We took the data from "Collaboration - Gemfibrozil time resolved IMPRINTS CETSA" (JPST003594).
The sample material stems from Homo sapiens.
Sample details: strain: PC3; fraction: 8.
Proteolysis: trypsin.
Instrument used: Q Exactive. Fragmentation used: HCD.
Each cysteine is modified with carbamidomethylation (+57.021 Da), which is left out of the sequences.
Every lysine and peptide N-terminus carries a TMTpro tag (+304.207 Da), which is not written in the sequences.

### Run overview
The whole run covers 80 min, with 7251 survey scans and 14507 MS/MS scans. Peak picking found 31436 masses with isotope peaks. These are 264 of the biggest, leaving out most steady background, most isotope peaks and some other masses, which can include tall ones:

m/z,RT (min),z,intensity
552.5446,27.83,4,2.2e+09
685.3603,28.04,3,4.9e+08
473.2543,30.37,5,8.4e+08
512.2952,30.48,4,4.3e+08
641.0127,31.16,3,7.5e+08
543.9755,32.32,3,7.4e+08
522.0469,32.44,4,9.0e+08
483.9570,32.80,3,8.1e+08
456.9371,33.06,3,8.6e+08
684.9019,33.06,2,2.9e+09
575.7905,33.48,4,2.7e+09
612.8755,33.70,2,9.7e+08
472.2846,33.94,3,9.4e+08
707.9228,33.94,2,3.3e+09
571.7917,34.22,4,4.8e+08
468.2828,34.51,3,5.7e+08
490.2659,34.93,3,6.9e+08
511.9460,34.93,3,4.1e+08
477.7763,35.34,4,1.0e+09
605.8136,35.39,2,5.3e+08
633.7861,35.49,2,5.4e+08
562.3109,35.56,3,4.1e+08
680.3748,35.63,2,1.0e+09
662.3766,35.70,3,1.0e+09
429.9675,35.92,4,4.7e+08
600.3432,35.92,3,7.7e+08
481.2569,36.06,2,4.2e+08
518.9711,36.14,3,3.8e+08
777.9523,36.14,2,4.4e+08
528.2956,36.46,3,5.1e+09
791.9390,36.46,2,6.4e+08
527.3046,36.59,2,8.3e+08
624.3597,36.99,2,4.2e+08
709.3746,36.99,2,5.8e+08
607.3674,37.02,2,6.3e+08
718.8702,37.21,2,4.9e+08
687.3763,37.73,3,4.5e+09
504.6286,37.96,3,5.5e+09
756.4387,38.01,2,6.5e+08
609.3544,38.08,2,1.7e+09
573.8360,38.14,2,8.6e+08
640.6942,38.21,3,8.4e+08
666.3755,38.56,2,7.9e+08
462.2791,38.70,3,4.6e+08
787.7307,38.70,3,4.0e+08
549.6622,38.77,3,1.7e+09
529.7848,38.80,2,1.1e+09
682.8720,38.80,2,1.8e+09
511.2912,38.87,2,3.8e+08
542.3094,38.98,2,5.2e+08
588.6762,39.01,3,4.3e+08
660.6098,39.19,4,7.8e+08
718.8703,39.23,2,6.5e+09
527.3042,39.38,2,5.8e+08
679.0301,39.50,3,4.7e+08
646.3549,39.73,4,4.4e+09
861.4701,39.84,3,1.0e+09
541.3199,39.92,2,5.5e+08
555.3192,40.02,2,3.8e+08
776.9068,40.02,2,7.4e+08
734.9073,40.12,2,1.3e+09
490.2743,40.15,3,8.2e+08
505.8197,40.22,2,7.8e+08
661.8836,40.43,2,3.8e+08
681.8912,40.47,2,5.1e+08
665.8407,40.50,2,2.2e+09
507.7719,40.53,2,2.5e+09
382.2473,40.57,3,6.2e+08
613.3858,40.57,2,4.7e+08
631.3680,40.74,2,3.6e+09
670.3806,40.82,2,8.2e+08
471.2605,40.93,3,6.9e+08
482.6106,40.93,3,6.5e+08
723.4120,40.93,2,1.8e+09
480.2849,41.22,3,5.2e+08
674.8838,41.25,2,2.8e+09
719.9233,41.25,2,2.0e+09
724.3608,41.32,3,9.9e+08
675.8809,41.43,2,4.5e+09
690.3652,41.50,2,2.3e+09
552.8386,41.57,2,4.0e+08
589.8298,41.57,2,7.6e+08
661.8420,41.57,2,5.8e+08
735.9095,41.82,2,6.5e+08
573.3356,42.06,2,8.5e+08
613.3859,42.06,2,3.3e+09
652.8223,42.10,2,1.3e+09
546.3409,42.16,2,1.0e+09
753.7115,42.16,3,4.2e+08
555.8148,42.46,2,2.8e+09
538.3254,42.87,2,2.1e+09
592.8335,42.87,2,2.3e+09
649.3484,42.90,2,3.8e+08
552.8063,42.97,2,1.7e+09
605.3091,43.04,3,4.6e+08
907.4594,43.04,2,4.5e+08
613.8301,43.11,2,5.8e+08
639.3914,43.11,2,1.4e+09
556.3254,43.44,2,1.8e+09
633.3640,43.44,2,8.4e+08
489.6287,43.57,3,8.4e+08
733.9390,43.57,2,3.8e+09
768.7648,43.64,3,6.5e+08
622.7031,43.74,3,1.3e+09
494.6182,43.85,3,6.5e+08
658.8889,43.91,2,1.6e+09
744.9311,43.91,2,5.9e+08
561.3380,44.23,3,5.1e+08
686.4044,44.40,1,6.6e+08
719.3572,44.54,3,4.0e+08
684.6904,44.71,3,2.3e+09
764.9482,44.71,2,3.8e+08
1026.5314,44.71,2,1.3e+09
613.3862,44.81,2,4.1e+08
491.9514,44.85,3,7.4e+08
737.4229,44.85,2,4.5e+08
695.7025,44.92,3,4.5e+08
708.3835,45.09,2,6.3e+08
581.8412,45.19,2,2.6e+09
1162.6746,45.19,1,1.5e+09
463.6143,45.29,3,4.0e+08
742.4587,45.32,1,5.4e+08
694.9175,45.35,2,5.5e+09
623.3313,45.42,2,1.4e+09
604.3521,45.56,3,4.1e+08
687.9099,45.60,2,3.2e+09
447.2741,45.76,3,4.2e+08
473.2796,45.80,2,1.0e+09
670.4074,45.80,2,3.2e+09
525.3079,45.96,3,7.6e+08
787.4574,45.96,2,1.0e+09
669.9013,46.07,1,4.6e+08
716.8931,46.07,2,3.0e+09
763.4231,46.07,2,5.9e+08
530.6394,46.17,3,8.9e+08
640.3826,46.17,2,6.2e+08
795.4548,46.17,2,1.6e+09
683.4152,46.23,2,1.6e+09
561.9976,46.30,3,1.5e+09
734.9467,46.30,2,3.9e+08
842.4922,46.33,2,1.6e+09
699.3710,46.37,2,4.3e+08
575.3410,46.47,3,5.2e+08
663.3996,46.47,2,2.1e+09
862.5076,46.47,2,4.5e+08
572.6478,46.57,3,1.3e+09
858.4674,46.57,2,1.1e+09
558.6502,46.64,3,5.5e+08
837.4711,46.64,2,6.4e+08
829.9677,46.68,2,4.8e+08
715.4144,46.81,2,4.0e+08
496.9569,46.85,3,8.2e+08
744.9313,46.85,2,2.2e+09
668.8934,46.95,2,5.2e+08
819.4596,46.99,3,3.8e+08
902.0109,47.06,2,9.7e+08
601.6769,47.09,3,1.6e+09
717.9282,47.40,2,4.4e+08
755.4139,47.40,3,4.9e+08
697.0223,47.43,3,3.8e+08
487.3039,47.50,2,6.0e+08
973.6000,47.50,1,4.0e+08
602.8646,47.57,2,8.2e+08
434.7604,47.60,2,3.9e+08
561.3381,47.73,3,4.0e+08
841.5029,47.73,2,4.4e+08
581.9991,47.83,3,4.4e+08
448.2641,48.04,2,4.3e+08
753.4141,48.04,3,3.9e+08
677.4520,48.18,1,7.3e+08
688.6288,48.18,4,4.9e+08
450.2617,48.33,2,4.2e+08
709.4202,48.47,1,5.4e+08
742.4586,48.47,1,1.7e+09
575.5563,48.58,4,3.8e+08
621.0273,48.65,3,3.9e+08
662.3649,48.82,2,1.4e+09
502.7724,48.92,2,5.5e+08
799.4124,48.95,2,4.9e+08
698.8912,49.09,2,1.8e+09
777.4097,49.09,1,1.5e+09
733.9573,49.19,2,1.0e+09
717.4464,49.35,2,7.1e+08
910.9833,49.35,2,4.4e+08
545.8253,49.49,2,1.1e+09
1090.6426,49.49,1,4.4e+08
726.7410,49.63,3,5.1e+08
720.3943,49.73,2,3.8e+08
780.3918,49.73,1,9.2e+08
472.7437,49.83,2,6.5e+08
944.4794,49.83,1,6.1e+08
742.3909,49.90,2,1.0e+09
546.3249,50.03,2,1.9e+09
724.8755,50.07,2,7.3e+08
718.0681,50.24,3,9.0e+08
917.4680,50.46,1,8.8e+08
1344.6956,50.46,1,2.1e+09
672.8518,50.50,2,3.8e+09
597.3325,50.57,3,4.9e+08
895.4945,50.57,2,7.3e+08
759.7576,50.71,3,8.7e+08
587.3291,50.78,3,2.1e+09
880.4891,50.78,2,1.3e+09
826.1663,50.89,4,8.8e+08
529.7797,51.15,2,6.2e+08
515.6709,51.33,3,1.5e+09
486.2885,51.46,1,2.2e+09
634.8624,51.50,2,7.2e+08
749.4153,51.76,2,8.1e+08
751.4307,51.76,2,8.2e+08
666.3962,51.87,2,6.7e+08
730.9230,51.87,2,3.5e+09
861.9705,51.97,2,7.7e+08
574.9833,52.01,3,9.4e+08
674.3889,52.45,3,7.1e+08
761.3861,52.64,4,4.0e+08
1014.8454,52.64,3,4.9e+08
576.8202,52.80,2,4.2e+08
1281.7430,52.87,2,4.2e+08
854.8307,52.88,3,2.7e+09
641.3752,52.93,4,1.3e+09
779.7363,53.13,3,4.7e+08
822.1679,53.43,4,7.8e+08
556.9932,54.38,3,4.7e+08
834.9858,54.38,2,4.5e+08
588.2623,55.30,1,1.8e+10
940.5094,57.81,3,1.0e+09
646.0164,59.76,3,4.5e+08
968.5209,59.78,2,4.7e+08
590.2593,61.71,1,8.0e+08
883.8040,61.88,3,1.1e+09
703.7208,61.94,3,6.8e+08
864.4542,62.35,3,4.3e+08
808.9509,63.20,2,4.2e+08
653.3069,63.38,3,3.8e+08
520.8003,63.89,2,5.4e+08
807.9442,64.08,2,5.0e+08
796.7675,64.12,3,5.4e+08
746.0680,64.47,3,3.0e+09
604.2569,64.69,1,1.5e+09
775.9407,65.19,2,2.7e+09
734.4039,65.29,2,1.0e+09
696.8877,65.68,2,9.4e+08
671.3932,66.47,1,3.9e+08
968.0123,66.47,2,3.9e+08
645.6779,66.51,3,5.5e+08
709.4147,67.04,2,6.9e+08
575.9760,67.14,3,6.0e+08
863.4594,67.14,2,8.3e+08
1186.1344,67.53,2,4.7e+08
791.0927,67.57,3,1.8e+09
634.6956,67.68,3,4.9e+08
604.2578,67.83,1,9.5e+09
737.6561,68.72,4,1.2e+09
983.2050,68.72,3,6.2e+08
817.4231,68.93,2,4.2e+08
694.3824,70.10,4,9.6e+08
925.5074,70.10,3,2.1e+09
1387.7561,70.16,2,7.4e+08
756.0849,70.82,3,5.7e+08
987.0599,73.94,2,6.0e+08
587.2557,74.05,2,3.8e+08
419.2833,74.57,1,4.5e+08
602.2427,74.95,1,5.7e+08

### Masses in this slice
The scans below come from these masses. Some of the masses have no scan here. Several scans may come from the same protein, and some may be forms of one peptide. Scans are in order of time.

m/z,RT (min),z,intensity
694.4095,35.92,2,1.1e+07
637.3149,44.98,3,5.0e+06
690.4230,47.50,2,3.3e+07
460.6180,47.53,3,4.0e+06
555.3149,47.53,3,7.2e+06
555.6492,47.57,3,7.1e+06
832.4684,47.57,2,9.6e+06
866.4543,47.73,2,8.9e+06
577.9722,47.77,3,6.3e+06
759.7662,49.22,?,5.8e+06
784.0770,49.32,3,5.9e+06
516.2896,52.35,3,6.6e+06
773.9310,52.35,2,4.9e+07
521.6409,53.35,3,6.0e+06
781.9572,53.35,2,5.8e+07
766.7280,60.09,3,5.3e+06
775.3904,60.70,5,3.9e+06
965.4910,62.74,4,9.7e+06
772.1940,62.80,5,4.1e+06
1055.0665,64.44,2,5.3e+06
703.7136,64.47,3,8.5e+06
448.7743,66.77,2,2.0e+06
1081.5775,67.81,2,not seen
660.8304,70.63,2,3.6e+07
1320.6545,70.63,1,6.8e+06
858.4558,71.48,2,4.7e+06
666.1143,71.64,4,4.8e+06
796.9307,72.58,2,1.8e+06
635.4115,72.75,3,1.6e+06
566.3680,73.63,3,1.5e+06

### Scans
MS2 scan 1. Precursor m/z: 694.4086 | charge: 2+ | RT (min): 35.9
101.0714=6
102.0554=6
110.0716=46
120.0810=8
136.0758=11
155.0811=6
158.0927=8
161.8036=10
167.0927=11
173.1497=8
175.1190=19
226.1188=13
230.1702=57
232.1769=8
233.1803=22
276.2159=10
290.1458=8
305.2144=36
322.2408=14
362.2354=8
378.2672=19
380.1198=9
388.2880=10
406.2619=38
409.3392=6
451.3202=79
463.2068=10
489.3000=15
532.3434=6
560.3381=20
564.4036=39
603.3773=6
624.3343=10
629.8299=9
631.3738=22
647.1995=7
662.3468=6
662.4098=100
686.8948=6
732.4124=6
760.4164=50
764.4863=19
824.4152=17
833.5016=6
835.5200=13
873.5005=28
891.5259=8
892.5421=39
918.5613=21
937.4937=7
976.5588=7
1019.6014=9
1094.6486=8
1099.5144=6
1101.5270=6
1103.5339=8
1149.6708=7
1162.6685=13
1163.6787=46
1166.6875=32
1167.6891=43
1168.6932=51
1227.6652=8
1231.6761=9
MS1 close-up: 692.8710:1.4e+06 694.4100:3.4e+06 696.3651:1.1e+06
Ions assigned:
y1 +K 451.3202
y2 +I 564.4036
y5 +SSP 835.5200
b1 +T 406.2619
b5 824.4152
b6 +I 937.4937
y6-CH4SO 918.5613
b2-CH4SO 489.3000
b5-CH4SO 760.4164
b6-CH4SO 873.5005
a1 378.2672
precursor-CH4SO^2+ 662.4098
tag ion 305.2144
Peptide call: TM[Oxidation]SSPIK [95%]
Protein: Ankyrin-3 (ANK3, Q12955)

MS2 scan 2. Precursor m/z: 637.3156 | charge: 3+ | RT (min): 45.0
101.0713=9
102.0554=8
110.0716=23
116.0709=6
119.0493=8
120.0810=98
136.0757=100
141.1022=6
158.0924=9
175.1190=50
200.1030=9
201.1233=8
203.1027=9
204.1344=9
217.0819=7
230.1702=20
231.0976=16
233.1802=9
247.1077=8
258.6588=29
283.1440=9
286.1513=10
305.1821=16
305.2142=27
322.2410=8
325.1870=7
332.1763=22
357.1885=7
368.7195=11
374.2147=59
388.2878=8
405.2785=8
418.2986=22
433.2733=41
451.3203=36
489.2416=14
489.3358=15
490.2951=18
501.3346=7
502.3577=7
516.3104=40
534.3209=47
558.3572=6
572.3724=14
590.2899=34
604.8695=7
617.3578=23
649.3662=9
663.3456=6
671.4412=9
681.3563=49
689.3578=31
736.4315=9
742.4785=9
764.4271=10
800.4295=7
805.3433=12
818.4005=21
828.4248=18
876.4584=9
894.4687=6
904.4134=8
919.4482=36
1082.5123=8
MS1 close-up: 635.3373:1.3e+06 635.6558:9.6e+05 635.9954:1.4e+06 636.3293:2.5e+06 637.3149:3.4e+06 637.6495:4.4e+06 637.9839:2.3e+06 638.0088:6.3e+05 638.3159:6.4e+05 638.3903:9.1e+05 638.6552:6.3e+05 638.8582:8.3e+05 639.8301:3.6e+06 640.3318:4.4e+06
Ions assigned:
y1 +R 175.1190
y3 +AQ 374.2147
y4 +D 489.2416
y5 +T 590.2899
y6 +V 689.3578
y7 +E 818.4005
y8 +T 919.4482
y9 +Y 1082.5123
b1 +Q 433.2733
b2 +T 534.3209
b3 +M[Oxidation] 681.3563
b4 +F 828.4248
y1-NH3 158.0924
y2-NH3 286.1513
y3-NH3 357.1885
b2-H2O 516.3104
b3-CH4SO 617.3578
b3-H2O 663.3456
b4-CH4SO 764.4271
a1 405.2785
a4 800.4295
AQ internal 200.1030
VT internal 201.1233
TE-CO internal 203.1027
TD internal 217.0819
TE internal 231.0976
Imm-Q 101.0713
Imm-E 102.0554
Imm-F 120.0810
Imm-Y 136.0757
tag ion 305.2142
Peptide call: QTM[Oxidation]FYTEVTDAQR [99%]
Protein: Uridine diphosphate glucose pyrophosphatase NUDT14 (NUDT14, O95848)

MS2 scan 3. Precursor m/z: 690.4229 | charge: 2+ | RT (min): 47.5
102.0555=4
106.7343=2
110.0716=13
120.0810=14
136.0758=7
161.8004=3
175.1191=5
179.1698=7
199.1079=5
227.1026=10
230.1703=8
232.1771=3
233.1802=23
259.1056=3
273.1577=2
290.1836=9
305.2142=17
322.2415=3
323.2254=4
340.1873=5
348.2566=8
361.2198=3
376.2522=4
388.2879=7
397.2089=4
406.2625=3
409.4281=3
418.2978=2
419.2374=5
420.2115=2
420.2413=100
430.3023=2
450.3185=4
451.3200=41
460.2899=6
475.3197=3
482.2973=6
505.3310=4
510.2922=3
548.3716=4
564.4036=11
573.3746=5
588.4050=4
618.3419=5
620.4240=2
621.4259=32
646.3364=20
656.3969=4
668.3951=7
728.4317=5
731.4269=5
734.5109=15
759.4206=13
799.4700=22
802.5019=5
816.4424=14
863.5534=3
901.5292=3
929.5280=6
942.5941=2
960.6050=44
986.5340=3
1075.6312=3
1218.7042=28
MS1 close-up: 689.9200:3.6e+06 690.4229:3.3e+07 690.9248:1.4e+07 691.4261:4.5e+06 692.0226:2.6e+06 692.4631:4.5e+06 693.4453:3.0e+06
Ions assigned:
y1 +K 451.3200
y2 +L 564.4036
y3 +G 621.4259
y4 +L 734.5109
y5 +E 863.5534
y6 +P 960.6050
b1 +D 420.2413
b3 +PE 646.3364
b4 +L 759.4206
b5 +G 816.4424
b6 +L 929.5280
y6-H2O 942.5941
a3 618.3419
a4 731.4269
a6 901.5292
PE-CO internal 199.1079
PE internal 227.1026
PEL internal 340.1873
PELG internal 397.2089
PELGL internal 510.2922
Imm-E 102.0555
tag ion 305.2142
Peptide call: DPELGLK [99%]
Protein: Elongation factor Tu, mitochondrial (TUFM, P49411)

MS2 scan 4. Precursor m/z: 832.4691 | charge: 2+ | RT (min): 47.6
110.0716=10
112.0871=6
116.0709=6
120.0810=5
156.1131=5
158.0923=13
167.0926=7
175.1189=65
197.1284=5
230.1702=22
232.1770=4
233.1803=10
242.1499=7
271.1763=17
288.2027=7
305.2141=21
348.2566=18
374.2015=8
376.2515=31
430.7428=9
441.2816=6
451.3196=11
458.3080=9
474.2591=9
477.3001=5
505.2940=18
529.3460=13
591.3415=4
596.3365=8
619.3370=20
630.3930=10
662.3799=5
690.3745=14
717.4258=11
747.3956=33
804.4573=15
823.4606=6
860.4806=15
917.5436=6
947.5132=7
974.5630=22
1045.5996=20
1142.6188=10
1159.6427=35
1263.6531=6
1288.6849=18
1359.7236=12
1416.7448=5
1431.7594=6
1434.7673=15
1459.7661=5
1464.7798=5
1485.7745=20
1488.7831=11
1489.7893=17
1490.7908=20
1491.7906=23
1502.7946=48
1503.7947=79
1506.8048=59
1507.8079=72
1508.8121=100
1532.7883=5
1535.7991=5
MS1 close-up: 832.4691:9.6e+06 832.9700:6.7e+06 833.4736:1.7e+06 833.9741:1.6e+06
Ions assigned:
y1 +R 175.1189
y2 +L 288.2027
y4 +GL 458.3080
y5 +A 529.3460
y6 +T 630.3930
y7 +S 717.4258
y8 +S 804.4573
y9 +L 917.5436
y10 +G 974.5630
y11 +A 1045.5996
y12 +N 1159.6427
y13 +E 1288.6849
b1 +A 376.2515
b2 +E 505.2940
b3 +N 619.3370
b4 +A 690.3745
b5 +G 747.3956
b6 +L 860.4806
b7 +S 947.5132
b11 1263.6531
y1-NH3 158.0923
y2-NH3 271.1763
y4-NH3 441.2816
y12-NH3 1142.6188
a1 348.2566
a2 477.3001
a3 591.3415
a4 662.3799
precursor-H2O^2+ 823.4606
AGL internal 242.1499
Imm-R-NH3 112.0871
tag ion 305.2141
Peptide call: AENAGLSSTAGLLR [99%]
Protein: Transcription factor JunB (JUNB, P17275)

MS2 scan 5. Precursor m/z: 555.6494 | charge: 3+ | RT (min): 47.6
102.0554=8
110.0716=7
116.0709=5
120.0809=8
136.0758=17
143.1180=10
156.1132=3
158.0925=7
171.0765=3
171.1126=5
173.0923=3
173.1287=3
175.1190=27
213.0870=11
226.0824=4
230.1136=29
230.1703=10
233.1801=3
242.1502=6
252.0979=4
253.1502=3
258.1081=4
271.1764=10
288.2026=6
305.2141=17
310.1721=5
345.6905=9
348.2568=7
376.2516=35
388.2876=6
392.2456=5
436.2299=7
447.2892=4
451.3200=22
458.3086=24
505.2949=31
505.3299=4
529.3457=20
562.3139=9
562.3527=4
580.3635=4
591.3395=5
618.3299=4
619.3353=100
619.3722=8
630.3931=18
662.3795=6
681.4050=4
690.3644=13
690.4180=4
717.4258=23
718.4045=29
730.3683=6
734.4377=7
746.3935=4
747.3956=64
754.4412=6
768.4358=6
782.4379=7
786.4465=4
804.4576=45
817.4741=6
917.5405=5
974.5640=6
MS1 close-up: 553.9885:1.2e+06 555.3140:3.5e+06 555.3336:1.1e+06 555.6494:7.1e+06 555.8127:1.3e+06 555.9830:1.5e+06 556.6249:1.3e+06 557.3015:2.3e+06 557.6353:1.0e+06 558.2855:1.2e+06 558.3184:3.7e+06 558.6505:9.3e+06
Ions assigned:
y1 +R 175.1190
y2 +L 288.2026
y4 +GL 458.3086
y5 +A 529.3457
y6 +T 630.3931
y7 +S 717.4258
y8 +S 804.4576
y9 +L 917.5405
y10 +G 974.5640
b1 +A 376.2516
b2 +E 505.2949
b3 +N 619.3353
b5 +AG 747.3956
y1-NH3 158.0925
y2-NH3 271.1764
y8-H2O 786.4465
b5-NH3 730.3683
a1 348.2568
a3 591.3395
GL-CO internal 143.1180
GL internal 171.1126
TA internal 173.0923
TAG internal 230.1136
AGL internal 242.1502
Imm-E 102.0554
tag ion 305.2141
Peptide call: AENAGLSSTAGLLR via the M+1 peak [99%]
Protein: Transcription factor JunB (JUNB, P17275)

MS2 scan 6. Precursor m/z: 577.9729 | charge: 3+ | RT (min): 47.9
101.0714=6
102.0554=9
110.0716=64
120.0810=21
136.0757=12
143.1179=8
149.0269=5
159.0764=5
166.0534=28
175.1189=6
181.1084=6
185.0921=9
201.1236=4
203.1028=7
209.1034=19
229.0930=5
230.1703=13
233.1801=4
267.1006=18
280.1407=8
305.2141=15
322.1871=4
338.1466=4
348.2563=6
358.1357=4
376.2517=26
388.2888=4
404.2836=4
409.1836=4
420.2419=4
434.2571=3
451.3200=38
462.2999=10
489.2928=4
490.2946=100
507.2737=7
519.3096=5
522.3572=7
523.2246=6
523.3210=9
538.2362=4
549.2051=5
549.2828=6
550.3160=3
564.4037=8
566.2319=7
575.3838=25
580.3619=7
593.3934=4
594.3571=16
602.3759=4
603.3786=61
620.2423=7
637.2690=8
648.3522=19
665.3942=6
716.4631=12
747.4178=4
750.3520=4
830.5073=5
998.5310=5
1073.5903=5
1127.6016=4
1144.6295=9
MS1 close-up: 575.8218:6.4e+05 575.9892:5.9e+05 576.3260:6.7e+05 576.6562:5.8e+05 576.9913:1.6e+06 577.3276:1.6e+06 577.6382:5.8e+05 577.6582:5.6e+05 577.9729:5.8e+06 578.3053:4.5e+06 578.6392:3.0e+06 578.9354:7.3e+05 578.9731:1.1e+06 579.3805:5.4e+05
Ions assigned:
y1 +M[Oxidation] 166.0534
y2 +T 267.1006
b1 +A 376.2517
b2 +N 490.2946
b3 +L 603.3786
b4 +L 716.4631
b5 +N 830.5073
b7 +NE 1073.5903
b8 +A 1144.6295
y2-CH4SO 203.1028
b8-NH3 1127.6016
a1 348.2563
a2 462.2999
a3 575.3838
AH-CO internal 181.1084
AH internal 209.1034
NN internal 229.0930
AHA internal 280.1407
HAI internal 322.1871
EAH internal 338.1466
NNE internal 358.1357
EAHA internal 409.1836
Imm-E 102.0554
Imm-H 110.0716
tag ion 305.2141
Peptide call: ANLLNNEAHAITM[Oxidation] [99%]
Protein: ATP-dependent DNA helicase Q1 (RECQL, P46063)

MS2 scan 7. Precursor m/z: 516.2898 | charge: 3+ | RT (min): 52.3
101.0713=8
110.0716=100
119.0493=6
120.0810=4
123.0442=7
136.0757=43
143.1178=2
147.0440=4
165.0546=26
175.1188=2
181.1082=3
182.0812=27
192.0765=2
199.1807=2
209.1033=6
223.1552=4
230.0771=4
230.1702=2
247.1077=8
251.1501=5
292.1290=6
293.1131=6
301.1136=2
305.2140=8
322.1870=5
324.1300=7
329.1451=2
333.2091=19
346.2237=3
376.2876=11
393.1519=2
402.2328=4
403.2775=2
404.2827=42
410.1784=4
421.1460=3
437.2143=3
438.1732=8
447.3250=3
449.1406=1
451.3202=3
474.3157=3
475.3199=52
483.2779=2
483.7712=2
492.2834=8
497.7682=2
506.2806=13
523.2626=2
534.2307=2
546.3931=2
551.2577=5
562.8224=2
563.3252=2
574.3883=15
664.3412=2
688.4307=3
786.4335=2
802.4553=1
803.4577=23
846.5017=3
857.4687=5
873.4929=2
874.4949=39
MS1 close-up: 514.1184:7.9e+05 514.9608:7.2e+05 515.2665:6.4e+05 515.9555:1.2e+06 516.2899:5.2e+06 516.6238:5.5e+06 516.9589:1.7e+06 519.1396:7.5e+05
Ions assigned:
y1 +Y 182.0812
b1 +V 404.2827
b2 +A 475.3199
b3 +V 574.3883
b4 +N 688.4307
b5 +D 803.4577
b6 +A 874.4949
b7^2+ +H 506.2806
b8^2+ +L 562.8224
y2-H2O 292.1290
y2-NH3 293.1131
b5-NH3 786.4335
b6-NH3 857.4687
b7-NH3^2+ 497.7682
a1 376.2876
a2 447.3250
a3 546.3931
a6 846.5017
AH-CO internal 181.1082
AH internal 209.1033
HL-CO internal 223.1552
ND internal 230.0771
HL internal 251.1501
NDA internal 301.1136
AHL internal 322.1870
DAH internal 324.1300
VND internal 329.1451
DAHL internal 437.2143
NDAH internal 438.1732
Imm-Q 101.0713
Imm-H 110.0716
Imm-Y 136.0757
tag ion 305.2140
b8^2+ isotope 563.3252
Peptide call: VAVNDAHLLQY [99%]
Protein: Galectin-3 (LGALS3, P17931)

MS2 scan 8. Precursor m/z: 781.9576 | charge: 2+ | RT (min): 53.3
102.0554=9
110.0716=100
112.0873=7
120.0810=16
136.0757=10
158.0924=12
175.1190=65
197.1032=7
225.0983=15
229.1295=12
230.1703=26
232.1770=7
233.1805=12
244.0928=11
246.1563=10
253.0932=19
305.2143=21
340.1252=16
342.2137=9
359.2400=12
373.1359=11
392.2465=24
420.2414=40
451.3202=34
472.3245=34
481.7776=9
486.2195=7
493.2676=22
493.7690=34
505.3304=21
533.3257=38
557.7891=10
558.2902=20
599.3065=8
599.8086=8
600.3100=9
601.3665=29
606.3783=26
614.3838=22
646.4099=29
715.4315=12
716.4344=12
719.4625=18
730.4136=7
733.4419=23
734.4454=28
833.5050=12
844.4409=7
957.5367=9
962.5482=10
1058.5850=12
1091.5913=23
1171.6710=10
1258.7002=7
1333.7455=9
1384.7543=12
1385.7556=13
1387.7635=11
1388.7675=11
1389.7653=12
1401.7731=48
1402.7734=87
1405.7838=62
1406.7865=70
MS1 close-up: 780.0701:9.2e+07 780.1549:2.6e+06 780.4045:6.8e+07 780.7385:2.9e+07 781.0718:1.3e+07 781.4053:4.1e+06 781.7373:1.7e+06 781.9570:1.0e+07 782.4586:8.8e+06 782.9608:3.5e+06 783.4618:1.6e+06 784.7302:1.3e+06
Ions assigned:
y1 +R 175.1190
y2 +A 246.1563
y3 +L 359.2400
y4 +I 472.3245
y5 +E 601.3665
y6 +E 730.4136
y8 +LN 957.5367
y9 +T 1058.5850
y10 +L 1171.6710
b1 +S 392.2465
b2 +L 505.3304
b3 +T 606.3783
b4 +L 719.4625
b5 +N 833.5050
b6 +E 962.5482
b7 +E 1091.5913
y1-NH3 158.0924
y2-NH3 229.1295
y3-NH3 342.2137
NEE internal 373.1359
LNEE internal 486.2195
Imm-E 102.0554
Imm-R-NH3 112.0873
tag ion 305.2143
Peptide call: SLTLNEEILAR [99%]
Protein: Calpain-2 catalytic subunit (CAPN2, P17655)

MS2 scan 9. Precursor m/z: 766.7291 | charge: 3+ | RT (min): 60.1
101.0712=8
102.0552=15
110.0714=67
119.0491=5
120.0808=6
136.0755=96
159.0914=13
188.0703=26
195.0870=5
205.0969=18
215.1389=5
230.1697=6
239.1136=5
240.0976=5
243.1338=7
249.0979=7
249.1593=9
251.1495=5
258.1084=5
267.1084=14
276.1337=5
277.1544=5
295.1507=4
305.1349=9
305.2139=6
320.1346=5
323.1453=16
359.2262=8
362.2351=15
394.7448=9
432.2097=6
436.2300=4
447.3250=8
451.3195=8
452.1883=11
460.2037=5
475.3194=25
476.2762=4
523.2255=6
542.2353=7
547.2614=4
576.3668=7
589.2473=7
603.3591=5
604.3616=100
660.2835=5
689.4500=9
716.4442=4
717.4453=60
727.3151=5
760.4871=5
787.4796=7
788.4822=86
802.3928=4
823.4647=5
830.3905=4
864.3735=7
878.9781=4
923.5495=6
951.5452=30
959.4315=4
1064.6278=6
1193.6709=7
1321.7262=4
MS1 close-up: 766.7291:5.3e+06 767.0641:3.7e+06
Ions assigned:
y1 +W 205.0969
y2 +A 276.1337
y4 +HE 542.2353
y6 +GQ 727.3151
y7 +H 864.3735
b1 +G 362.2351
b2 +I 475.3194
b3 +E 604.3616
b4 +L 717.4453
b5 +A 788.4822
b6 +Y 951.5452
b7 +L 1064.6278
b8 +E 1193.6709
b9 +Q 1321.7262
b13^2+ 878.9781
a2 447.3250
a3 576.3668
a4 689.4500
a5 760.4871
a6 923.5495
HG internal 195.0870
IE-CO internal 215.1389
HE-CO internal 239.1136
EQ-H2O internal 240.0976
IE internal 243.1338
HE-H2O internal 249.0979
YL-CO internal 249.1593
LH internal 251.1495
EQ internal 258.1084
HE internal 267.1084
YL internal 277.1544
HGQ internal 323.1453
QLHG internal 436.2300
GQHE internal 452.1883
HGQH internal 460.2037
Imm-Q 101.0712
Imm-E 102.0552
Imm-H 110.0714
Imm-Y 136.0755
Imm-W 159.0914
tag ion 305.2139
Peptide call: GIELAYLEQLHGQHEAW [99%]
Protein: Deoxyguanosine kinase, mitochondrial (DGUOK, Q16854)

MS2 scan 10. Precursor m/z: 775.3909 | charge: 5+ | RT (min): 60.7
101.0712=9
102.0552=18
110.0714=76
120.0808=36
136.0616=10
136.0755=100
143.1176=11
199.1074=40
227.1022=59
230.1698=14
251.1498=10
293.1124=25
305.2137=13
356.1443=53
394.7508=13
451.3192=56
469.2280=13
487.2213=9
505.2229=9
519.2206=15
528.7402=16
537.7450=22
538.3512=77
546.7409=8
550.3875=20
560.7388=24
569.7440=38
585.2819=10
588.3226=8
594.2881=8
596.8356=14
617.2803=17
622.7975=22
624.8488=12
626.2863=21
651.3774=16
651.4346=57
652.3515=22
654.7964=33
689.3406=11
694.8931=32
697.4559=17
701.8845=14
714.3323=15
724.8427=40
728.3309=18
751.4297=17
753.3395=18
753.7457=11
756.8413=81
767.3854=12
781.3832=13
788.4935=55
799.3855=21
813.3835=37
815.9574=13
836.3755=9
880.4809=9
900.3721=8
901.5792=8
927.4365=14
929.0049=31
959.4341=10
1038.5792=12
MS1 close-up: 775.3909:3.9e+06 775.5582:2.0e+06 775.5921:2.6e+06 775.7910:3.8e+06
Ions assigned:
y1 +K 451.3192
y2 +S 538.3512
y3 +L 651.4346
y4 +H 788.4935
y4^2+ 394.7508
y5 +I 901.5792
y9^2+ 651.3774
y10^2+ +S 694.8931
y11^2+ +L 751.4297
y12^2+ +E 815.9574
y13^2+ +E 880.4809
y14^2+ +P 929.0049
b4 753.3395
b5 +M[Oxidation] 900.3721
b6^2+ +H 519.2206
b7^2+ +T 569.7440
b8^2+ +I 626.2863
b9^2+ +G 654.7964
b10^2+ +F 728.3309
b11^2+ +G 756.8413
b12^2+ +I 813.3835
b14^2+ +YE 959.4341
b4-CH4SO 689.3406
b5-CH4SO 836.3755
b7-H2O^2+ 560.7388
b8-H2O^2+ 617.2803
PE-CO internal 199.1074
PE internal 227.1022
IH internal 251.1498
YE internal 293.1124
PEE internal 356.1443
PEEL internal 469.2280
Imm-Q 101.0712
Imm-E 102.0552
Imm-H 110.0714
Imm-F 120.0808
Imm-Y 136.0755
tag ion 305.2137
Peptide call: M[Oxidation]GEDM[Oxidation]HTIGFGIYEVPEELSGQTNIHLSK [99%]
Protein: Calpain-2 catalytic subunit (CAPN2, P17655)

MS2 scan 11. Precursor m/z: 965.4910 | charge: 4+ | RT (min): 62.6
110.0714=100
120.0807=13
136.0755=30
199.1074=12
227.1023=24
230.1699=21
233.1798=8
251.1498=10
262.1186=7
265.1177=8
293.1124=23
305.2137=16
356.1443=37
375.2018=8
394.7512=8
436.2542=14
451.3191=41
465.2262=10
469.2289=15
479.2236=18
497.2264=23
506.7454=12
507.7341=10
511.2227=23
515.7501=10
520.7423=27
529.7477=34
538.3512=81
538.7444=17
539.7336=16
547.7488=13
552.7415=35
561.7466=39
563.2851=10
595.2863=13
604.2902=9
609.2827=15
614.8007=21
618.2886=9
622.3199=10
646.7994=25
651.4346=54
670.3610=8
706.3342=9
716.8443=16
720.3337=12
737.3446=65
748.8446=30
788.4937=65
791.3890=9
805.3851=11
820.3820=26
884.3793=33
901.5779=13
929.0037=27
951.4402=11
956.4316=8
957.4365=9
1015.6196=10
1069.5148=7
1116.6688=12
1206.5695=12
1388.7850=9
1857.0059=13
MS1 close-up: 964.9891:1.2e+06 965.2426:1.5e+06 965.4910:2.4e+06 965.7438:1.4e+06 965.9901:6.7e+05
Ions assigned:
y1 +K 451.3191
y2 +S 538.3512
y3 +L 651.4346
y4 +H 788.4937
y4^2+ 394.7512
y5 +I 901.5779
y6 +N 1015.6196
y7 +T 1116.6688
y10 +SGQ 1388.7850
y14 1857.0059
y14^2+ 929.0037
b1 +M 436.2542
b3 +GE 622.3199
b4 +D 737.3446
b5 +M[Oxidation] 884.3793
b6^2+ +H 511.2227
b7^2+ +T 561.7466
b8^2+ +I 618.2886
b9^2+ +G 646.7994
b10^2+ +F 720.3337
b11^2+ +G 748.8446
b12^2+ +I 805.3851
b14^2+ +YE 951.4402
b26^3+ 1069.5148
b5-CH4SO 820.3820
b6-CH4SO 957.4365
b7-H2O^2+ 552.7415
b8-H2O^2+ 609.2827
PE-CO internal 199.1074
PE internal 227.1023
IH internal 251.1498
GFG internal 262.1186
YE-CO internal 265.1177
YE internal 293.1124
PEE internal 356.1443
IGFG internal 375.2018
PEEL internal 469.2289
Imm-H 110.0714
Imm-F 120.0807
Imm-Y 136.0755
tag ion 305.2137
Peptide call: MGEDM[Oxidation]HTIGFGIYEVPEELSGQTNIHLSK via the M+2 peak [99%]
Protein: Calpain-2 catalytic subunit (CAPN2, P17655)

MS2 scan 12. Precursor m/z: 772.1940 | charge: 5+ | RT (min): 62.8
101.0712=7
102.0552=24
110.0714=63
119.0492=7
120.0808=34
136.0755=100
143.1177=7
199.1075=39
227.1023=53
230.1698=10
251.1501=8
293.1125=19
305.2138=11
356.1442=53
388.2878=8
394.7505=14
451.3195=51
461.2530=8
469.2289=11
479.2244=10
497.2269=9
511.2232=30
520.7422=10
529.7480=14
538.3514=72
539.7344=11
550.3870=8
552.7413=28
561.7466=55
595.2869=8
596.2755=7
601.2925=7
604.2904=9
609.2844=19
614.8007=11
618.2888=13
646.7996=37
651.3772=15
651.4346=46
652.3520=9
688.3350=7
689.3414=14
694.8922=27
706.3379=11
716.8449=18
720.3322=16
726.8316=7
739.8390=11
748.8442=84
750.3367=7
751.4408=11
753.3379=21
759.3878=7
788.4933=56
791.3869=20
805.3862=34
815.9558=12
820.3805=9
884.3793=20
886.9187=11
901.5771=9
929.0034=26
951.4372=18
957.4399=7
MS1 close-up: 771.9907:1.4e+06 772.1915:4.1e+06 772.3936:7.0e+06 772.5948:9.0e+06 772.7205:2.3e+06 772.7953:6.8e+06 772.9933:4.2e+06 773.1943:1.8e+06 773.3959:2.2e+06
Against scan 10, the neutral mass is about 15.98 Da lighter. Recurring here: scan 10's y4, y4^2+, y5, y9^2+, y10^2+, y11^2+, y12^2+ and y14^2+. Moved by the same mass, divided by the ion's charge: scan 10's b5 to 884.3793, b6^2+ to 511.2232, b7^2+ to 561.7466, b8^2+ to 618.2888, b9^2+ to 646.7996.
Ions assigned:
y1 +K 451.3195
y2 +S 538.3514
y3 +L 651.4346
y4 +H 788.4933
y4^2+ 394.7505
y5 +I 901.5771
y9^2+ 651.3772
y10^2+ +S 694.8922
y11^2+ +L 751.4408
y12^2+ +E 815.9558
y14^2+ +PE 929.0034
b4 753.3379
b5 +M 884.3793
b6^2+ +H 511.2232
b7^2+ +T 561.7466
b8^2+ +I 618.2888
b9^2+ +G 646.7996
b10^2+ +F 720.3322
b11^2+ +G 748.8442
b12^2+ +I 805.3862
b13^2+ +Y 886.9187
b14^2+ +E 951.4372
b4-CH4SO 689.3414
b5-CH4SO 820.3805
b6-CH4SO 957.4399
b7-H2O^2+ 552.7413
b8-H2O^2+ 609.2844
b11-H2O^2+ 739.8390
precursor-CH4SO^5+ 759.3878
PE-CO internal 199.1075
PE internal 227.1023
IH internal 251.1501
YE internal 293.1125
PEE internal 356.1442
PEEL internal 469.2289
Imm-Q 101.0712
Imm-E 102.0552
Imm-H 110.0714
Imm-F 120.0808
Imm-Y 136.0755
tag ion 305.2138
Peptide call: M[Oxidation]GEDMHTIGFGIYEVPEELSGQTNIHLSK [98%]
Protein: Calpain-2 catalytic subunit (CAPN2, P17655)

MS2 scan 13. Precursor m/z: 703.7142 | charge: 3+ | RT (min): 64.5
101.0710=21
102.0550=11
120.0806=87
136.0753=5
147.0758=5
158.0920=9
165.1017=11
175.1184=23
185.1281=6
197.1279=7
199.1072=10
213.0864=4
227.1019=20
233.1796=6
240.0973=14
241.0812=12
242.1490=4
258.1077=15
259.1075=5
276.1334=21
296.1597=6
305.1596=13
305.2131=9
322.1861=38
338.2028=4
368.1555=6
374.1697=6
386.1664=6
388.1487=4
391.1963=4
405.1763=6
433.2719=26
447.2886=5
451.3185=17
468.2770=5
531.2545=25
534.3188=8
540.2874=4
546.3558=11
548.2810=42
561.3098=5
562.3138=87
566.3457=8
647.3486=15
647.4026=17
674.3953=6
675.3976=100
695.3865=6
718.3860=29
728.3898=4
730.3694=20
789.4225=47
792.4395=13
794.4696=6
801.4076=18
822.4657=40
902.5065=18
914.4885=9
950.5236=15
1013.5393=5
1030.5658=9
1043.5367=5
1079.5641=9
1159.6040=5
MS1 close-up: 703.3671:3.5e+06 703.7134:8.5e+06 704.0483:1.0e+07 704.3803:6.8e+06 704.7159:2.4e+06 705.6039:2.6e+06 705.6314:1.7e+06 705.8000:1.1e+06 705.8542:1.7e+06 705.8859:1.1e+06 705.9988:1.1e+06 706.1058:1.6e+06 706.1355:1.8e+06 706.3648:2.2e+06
Ions assigned:
y1 +R 175.1184
y2 +F 322.1861
y4 +PE 548.2810
y5 +V 647.3486
y6 +A 718.3860
y7 +A 789.4225
y8 +L 902.5065
y9 +Q 1030.5658
y10 +E 1159.6040
b1 +Q 433.2719
b2 +E 562.3138
b3 +I 675.3976
b4 +F 822.4657
b5 +Q 950.5236
b6 +E 1079.5641
y1-NH3 158.0920
y2-NH3 305.1596
y4-NH3 531.2545
y9-NH3 1013.5393
a2 534.3188
a3 647.4026
a4 794.4696
LA internal 185.1281
VP internal 197.1279
PE-CO internal 199.1072
PE internal 227.1019
QE-H2O internal 240.0973
QL internal 242.1490
QE internal 258.1077
FQ internal 276.1334
QEQ-H2O internal 368.1555
PEF internal 374.1697
QEQ internal 386.1664
FQE internal 405.1763
Imm-Q 101.0710
Imm-E 102.0550
Imm-F 120.0806
tag ion 305.2131
Peptide call: QEIFQEQLAAVPEFR [99%]
Protein: Coatomer subunit gamma-1 (COPG1, Q9Y678)

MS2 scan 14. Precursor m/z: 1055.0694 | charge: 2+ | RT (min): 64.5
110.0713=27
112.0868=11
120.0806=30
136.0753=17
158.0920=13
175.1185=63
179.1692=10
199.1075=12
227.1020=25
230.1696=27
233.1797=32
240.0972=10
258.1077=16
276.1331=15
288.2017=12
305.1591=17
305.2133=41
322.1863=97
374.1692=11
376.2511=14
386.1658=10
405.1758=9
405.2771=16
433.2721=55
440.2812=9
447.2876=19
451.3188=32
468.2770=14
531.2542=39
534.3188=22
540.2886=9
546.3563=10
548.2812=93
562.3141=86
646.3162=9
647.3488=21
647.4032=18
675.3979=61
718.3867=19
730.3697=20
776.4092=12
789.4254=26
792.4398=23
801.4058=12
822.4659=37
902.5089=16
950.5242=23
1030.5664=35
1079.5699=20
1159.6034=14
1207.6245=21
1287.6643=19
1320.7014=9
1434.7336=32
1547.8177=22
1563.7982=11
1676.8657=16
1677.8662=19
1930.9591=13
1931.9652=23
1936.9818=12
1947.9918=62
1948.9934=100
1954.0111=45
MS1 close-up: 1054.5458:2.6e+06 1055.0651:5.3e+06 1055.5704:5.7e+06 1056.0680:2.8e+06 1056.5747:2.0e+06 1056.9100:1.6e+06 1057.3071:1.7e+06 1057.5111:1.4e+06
The same neutral mass as scan 13, in a different charge state and at about the same time. The peaks in common include that scan's y2, y4, y5, y6, y7, y8, y9 and y10.
Ions assigned:
y1 +R 175.1185
y2 +F 322.1863
y4 +PE 548.2812
y5 +V 647.3488
y6 +A 718.3867
y7 +A 789.4254
y8 +L 902.5089
y9 +Q 1030.5664
y10 +E 1159.6034
y11 +Q 1287.6643
y12 +F 1434.7336
y13 +I 1547.8177
y14 +E 1676.8657
b1 +Q 433.2721
b2 +E 562.3141
b3 +I 675.3979
b4 +F 822.4659
b5 +Q 950.5242
b6 +E 1079.5699
b7 +Q 1207.6245
b8 +L 1320.7014
y1-NH3 158.0920
y2-NH3 305.1591
y4-NH3 531.2542
a1 405.2771
a2 534.3188
a3 647.4032
PE-CO internal 199.1075
PE internal 227.1020
QE-H2O internal 240.0972
QE internal 258.1077
FQ internal 276.1331
PEF internal 374.1692
QEQ internal 386.1658
FQE internal 405.1758
Imm-R-NH3 112.0868
Imm-F 120.0806
tag ion 305.2133
y14 isotope 1677.8662
Peptide call: QEIFQEQLAAVPEFR [99%]
Protein: Coatomer subunit gamma-1 (COPG1, Q9Y678)

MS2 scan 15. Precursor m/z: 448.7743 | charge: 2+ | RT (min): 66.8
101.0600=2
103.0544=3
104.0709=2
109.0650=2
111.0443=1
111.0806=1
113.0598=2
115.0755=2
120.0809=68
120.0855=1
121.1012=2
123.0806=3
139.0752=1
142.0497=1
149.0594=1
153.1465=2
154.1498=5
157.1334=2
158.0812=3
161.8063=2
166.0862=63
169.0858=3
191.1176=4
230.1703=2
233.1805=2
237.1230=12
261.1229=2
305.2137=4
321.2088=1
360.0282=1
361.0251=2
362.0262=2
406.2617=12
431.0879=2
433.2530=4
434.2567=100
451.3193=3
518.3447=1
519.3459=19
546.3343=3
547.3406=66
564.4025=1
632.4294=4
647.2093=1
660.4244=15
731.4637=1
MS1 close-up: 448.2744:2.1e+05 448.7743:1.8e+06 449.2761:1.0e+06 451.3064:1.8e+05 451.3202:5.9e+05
Ions assigned: -
Peptide call: no peptide assigned

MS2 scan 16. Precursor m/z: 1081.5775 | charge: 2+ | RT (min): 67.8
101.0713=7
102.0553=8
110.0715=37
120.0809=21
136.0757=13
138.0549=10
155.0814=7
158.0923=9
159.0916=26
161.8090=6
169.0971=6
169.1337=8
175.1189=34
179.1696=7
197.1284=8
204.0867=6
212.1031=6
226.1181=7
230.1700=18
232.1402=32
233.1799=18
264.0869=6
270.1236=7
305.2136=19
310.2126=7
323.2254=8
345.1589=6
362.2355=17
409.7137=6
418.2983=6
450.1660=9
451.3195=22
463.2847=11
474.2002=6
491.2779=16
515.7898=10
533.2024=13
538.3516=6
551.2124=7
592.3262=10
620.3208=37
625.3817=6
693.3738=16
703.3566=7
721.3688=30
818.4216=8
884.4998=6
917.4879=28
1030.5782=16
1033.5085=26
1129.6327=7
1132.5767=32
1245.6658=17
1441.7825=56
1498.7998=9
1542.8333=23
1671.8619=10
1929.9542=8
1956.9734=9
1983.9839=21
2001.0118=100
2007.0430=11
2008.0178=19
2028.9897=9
Ions assigned:
y1 +R 175.1189
y2 +G 232.1402
y10 1033.5085
y11 +V 1132.5767
y12 +I 1245.6658
y14 +PV 1441.7825
y15 +T 1542.8333
y16 +E 1671.8619
b1 +G 362.2355
b2 +E 491.2779
b3 +E 620.3208
b4 +T 721.3688
b5 +P 818.4216
b6 +V 917.4879
b7 +I 1030.5782
b8 +V 1129.6327
y1-NH3 158.0923
b4-H2O 703.3566
a2 463.2847
a3 592.3262
a4 693.3738
PV-CO internal 169.1337
PV internal 197.1284
PVI internal 310.2126
ALC internal 345.1589
CALE internal 474.2002
Imm-E 102.0553
tag ion 305.2136
Peptide call: GEETPVIVGSALCALEGR [99%]
Protein: Elongation factor Tu, mitochondrial (TUFM, P49411)

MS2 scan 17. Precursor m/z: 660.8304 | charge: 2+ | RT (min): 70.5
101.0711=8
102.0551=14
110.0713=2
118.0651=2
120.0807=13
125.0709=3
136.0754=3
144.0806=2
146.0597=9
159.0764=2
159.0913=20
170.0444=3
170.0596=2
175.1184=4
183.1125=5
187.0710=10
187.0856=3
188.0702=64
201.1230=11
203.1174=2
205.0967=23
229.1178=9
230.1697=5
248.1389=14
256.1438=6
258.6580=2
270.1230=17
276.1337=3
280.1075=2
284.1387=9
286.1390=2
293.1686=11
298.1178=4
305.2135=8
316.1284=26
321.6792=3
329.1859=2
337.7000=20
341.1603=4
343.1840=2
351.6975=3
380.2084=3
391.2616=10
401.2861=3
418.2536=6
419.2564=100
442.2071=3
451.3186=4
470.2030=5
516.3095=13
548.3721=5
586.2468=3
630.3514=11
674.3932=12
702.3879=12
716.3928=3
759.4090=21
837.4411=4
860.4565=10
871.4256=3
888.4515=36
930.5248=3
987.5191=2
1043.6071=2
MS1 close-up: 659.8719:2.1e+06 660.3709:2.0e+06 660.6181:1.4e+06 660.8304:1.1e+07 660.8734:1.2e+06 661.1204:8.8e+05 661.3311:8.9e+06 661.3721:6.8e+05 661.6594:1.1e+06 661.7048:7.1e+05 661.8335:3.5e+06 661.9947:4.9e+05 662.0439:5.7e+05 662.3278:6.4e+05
Ions assigned:
y1 +W 205.0967
b1 +N 419.2564
b2 +P 516.3095
b3 +W 702.3879
b4 +G 759.4090
b5 +E 888.4515
b6 +V 987.5191
y1-H2O 187.0856
y2-H2O 316.1284
b5-NH3 871.4256
a1 391.2616
a3 674.3932
a5 860.4565
GE-CO internal 159.0764
GE internal 187.0710
EV-CO internal 201.1230
EV internal 229.1178
PW-CO internal 256.1438
PW internal 284.1387
GEV internal 286.1390
PWG internal 341.1603
PWGE internal 470.2030
Imm-E 102.0551
Imm-W 159.0913
tag ion 305.2135
Peptide call: NPWGEVEW [99%]
Protein: Calpain-2 catalytic subunit (CAPN2, P17655) (or a close relative)

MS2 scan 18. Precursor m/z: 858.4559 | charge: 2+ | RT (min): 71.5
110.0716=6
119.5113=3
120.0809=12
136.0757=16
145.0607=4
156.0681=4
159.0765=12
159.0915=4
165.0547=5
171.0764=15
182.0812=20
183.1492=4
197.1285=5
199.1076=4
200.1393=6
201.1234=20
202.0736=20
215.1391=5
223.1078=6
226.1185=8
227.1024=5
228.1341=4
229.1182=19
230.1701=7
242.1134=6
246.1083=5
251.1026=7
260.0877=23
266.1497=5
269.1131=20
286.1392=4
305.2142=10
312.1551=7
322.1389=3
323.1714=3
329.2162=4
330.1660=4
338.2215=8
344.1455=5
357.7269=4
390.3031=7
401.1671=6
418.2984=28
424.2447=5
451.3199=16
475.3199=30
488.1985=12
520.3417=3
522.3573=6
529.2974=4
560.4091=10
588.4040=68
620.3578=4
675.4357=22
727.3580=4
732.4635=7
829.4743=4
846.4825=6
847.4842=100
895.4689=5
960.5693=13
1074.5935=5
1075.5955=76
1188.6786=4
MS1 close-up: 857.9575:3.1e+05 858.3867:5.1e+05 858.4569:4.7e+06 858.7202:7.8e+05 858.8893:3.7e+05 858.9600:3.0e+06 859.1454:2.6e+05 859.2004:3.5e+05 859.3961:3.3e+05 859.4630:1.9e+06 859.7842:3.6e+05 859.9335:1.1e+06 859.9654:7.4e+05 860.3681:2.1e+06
Ions assigned:
y1 +Y 182.0812
y2 +S 269.1131
b1 +L 418.2984
b2 +G 475.3199
b3 +I 588.4040
b4 +S 675.4357
b5 +G 732.4635
b6 +D 847.4842
b7 +I 960.5693
b8 +D 1075.5955
b9 +L 1188.6786
y2-H2O 251.1026
y3-H2O 322.1389
b6-H2O 829.4743
a1 390.3031
a3 560.4091
SG internal 145.0607
SA internal 159.0765
LT-H2O internal 197.1285
IS internal 201.1234
LT internal 215.1391
DI internal 229.1182
SAS internal 246.1083
SGD internal 260.0877
GDI internal 286.1392
DLT-H2O internal 312.1551
DLT internal 330.1660
DID internal 344.1455
GDID internal 401.1671
Imm-Y 136.0757
tag ion 305.2142
Peptide call: LGISGDIDLTSASY [99%]
Protein: Galectin-3 (LGALS3, P17931)

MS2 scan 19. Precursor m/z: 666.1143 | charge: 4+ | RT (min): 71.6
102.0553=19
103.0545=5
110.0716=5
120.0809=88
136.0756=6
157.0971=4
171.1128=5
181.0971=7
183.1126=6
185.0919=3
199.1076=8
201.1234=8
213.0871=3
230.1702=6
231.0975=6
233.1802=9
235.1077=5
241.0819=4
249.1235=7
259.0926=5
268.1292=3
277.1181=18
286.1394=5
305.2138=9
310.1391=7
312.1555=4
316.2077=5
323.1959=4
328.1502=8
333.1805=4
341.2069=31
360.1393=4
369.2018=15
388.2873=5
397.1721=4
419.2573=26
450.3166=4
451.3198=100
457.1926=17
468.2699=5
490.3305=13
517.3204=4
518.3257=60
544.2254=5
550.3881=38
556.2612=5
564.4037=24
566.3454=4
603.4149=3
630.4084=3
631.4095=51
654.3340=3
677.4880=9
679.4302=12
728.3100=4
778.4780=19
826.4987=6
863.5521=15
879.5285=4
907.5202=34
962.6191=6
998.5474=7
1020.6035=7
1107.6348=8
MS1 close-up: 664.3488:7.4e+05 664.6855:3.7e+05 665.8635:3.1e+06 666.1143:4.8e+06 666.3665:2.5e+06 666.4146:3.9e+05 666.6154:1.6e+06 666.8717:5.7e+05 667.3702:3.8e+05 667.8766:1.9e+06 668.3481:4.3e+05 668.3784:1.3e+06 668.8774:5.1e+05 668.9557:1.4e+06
Ions assigned:
y1 +K 451.3198
y2 +V 550.3881
y3 +E 679.4302
y4 +F 826.4987
y6 +GD 998.5474
b1 +N 419.2573
b2 +V 518.3257
b3 +I 631.4095
b4 +F 778.4780
b5 +E 907.5202
b6 +I 1020.6035
b7 +S 1107.6348
a2 490.3305
a3 603.4149
a5 879.5285
VG internal 157.0971
PT-CO internal 171.1128
PT-H2O internal 181.0971
IS-H2O internal 183.1126
SP internal 185.0919
PT internal 199.1076
IS internal 201.1234
TE-H2O internal 213.0871
TE internal 231.0975
EE-H2O internal 241.0819
FE-CO internal 249.1235
EE internal 259.0926
SPT-H2O internal 268.1292
FE internal 277.1181
SPT internal 286.1394
PTE-H2O internal 310.1391
PTE internal 328.1502
TEE internal 360.1393
PTEE internal 457.1926
PTEEV internal 556.2612
Imm-E 102.0553
Imm-F 120.0809
tag ion 305.2138
Peptide call: NVIFEISPTEEVGDFEVK via the M+1 peak [99%]
Protein: Ras GTPase-activating-like protein IQGAP1 (IQGAP1, P46940)

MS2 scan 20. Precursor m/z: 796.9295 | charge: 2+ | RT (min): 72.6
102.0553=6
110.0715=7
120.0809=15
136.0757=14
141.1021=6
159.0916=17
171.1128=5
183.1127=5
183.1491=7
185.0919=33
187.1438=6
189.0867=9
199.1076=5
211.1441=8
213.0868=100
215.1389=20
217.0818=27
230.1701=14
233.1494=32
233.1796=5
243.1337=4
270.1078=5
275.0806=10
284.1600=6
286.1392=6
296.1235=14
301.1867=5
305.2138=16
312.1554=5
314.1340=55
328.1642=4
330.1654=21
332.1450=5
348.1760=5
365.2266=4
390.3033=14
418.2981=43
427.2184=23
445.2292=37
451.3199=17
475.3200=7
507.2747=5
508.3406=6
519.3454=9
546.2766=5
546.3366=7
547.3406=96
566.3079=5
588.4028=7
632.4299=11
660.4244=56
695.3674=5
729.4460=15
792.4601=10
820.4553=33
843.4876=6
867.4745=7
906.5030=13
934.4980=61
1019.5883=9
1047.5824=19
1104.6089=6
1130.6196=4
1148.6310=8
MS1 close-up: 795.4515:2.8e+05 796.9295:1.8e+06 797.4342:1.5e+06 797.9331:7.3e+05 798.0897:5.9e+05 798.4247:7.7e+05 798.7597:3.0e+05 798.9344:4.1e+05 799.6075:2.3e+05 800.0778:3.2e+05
Ions assigned:
y2 +TL 233.1494
y3 +D 348.1760
y4 +P 445.2292
y5 +T 546.2766
b1 +L 418.2981
b2 +E 547.3406
b3 +I 660.4244
b4 +C 820.4553
b5 +N 934.4980
b6 +L 1047.5824
b7 +T 1148.6310
y2-H2O 215.1389
y3-H2O 330.1654
y4-H2O 427.2184
b7-H2O 1130.6196
a1 390.3033
a2 519.3454
a3 632.4299
a4 792.4601
a5 906.5030
a6 1019.5883
TP-CO internal 171.1128
PD-CO internal 185.0919
DT-CO internal 189.0867
TP internal 199.1076
PD internal 213.0868
DT internal 217.0818
EI internal 243.1337
CN internal 275.0806
TPD-H2O internal 296.1235
TPD internal 314.1340
Imm-E 102.0553
tag ion 305.2138
Peptide call: LEICNLTPDTL [99%]
Protein: Calpain-2 catalytic subunit (CAPN2, P17655) (or a close relative)

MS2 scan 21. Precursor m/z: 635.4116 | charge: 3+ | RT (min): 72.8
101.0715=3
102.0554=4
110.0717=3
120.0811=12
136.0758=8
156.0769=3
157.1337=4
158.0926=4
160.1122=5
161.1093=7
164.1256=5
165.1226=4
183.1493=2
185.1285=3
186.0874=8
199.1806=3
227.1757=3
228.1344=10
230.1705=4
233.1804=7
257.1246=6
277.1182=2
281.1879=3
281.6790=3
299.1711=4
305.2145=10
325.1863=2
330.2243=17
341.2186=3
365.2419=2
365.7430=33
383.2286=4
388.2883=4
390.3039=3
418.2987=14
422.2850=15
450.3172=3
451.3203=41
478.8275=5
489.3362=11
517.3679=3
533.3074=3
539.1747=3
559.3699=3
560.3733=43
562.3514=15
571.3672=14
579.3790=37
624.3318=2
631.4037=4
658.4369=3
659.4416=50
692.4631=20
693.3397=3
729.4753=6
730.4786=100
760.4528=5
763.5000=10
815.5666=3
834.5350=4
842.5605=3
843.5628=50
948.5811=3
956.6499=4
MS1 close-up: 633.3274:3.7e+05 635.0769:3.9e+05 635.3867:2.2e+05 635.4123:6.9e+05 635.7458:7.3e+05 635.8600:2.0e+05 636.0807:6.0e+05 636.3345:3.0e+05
Ions assigned:
y1 +K 451.3203
y2 +Q 579.3790
y3 +I 692.4631
y4 +A 763.5000
y5 +A 834.5350
y6 +N 948.5811
b1 +L 418.2987
b2 +A 489.3362
b3 +A 560.3733
b4 +V 659.4416
b5 +A 730.4786
b6 +L 843.5628
b7 +I 956.6499
y2-NH3 562.3514
y2-NH3^2+ 281.6790
a1 390.3039
a6 815.5666
AL-CO internal 157.1337
NA-CO internal 158.0926
AL internal 185.1285
NA internal 186.0874
LI-CO internal 199.1806
LI internal 227.1757
IN internal 228.1344
NAA internal 257.1246
INA internal 299.1711
LIN internal 341.2186
Imm-Q 101.0715
tag ion 305.2145
Peptide call: LAAVALINAAIQK [99%]
Protein: Ras GTPase-activating-like protein IQGAP1 (IQGAP1, P46940)

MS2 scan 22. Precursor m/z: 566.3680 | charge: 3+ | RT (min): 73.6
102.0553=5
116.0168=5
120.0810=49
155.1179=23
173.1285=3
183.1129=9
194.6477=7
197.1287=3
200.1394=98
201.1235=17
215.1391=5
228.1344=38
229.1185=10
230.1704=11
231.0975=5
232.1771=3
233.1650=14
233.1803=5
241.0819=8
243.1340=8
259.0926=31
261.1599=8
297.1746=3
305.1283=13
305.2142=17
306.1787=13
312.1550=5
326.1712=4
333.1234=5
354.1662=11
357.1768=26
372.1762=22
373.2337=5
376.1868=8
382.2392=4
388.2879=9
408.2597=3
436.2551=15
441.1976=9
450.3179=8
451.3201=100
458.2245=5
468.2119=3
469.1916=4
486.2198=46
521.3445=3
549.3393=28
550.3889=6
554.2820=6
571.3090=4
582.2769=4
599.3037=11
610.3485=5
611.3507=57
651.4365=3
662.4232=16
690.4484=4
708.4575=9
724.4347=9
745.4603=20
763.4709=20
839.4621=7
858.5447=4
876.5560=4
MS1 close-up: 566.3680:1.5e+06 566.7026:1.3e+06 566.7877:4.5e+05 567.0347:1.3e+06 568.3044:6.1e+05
Ions assigned:
y1 +K 451.3201
y2 +V 550.3889
y3 +T 651.4365
y4 +G 708.4575
b1 +M 436.2551
b2 +L 549.3393
b3 +I 662.4232
b4 +T 763.4709
b5 +I 876.5560
y4-H2O 690.4484
b4-H2O 745.4603
b5-H2O 858.5447
a1 408.2597
a2 521.3445
tag ion 305.2142
Peptide call: MLITILGTVK [99%]
Protein: Galectin-3 (LGALS3, P17931)

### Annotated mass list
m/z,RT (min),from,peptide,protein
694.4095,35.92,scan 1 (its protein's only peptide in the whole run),TM[Oxidation]SSPIK,ANK3 (rests on one peptide)
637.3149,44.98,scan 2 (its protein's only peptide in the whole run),QTM[Oxidation]FYTEVTDAQR,NUDT14 (rests on one peptide)
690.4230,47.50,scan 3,DPELGLK,TUFM
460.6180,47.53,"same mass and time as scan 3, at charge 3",DPELGLK,TUFM
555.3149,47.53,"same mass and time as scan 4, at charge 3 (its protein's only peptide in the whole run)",AENAGLSSTAGLLR,JUNB (rests on one peptide)
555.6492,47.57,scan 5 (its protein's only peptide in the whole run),AENAGLSSTAGLLR via the M+1 peak,JUNB (rests on one peptide)
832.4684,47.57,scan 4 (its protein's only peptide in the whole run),AENAGLSSTAGLLR,JUNB (rests on one peptide)
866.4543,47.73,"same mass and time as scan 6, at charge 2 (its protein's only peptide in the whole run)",ANLLNNEAHAITM[Oxidation],RECQL (rests on one peptide)
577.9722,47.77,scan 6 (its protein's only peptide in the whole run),ANLLNNEAHAITM[Oxidation],RECQL (rests on one peptide)
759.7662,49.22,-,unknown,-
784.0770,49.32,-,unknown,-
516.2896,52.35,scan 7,VAVNDAHLLQY,LGALS3
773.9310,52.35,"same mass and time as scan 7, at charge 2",VAVNDAHLLQY,LGALS3
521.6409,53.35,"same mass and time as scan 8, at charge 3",SLTLNEEILAR,CAPN2
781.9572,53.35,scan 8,SLTLNEEILAR,CAPN2
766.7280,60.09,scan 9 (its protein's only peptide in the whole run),GIELAYLEQLHGQHEAW,DGUOK (rests on one peptide)
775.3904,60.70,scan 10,M[Oxidation]GEDM[Oxidation]HTIGFGIYEVPEELSGQTNIHLSK,CAPN2
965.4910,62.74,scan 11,MGEDM[Oxidation]HTIGFGIYEVPEELSGQTNIHLSK via the M+2 peak,CAPN2
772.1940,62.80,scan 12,M[Oxidation]GEDMHTIGFGIYEVPEELSGQTNIHLSK,CAPN2
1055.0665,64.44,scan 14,QEIFQEQLAAVPEFR,COPG1
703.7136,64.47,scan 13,QEIFQEQLAAVPEFR,COPG1
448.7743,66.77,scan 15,unknown,-
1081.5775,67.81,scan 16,GEETPVIVGSALCALEGR,TUFM
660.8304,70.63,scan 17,NPWGEVEW,CAPN2 (or a close relative)
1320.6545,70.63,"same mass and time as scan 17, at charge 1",NPWGEVEW,CAPN2 (or a close relative)
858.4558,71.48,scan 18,LGISGDIDLTSASY,LGALS3
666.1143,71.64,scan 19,NVIFEISPTEEVGDFEVK via the M+1 peak,IQGAP1
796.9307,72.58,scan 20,LEICNLTPDTL,CAPN2 (or a close relative)
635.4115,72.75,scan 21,LAAVALINAAIQK,IQGAP1
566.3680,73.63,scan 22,MLITILGTVK,LGALS3

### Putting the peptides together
- Scans 3 and 16: 2 peptides of Elongation factor Tu, mitochondrial (TUFM, P49411). These scans cover residues 213-237 of its 455 residues.
- Scans 7, 18 and 22: 3 peptides of Galectin-3 (LGALS3, P17931). These scans cover residues 130-139, 211-221 and 234-247 of its 250 residues.
- Scans 8, 10, 11, 12, 17 and 20: 4 peptides of Calpain-2 catalytic subunit (CAPN2, P17655). These scans cover residues 113-123, 286-293, 338-348 and 422-450 of its 700 residues. 2 of the peptides could also come from a close relative.
- Scans 19 and 21: 2 peptides of Ras GTPase-activating-like protein IQGAP1 (IQGAP1, P46940). These scans cover residues 389-401 and 1587-1604 of its 1657 residues.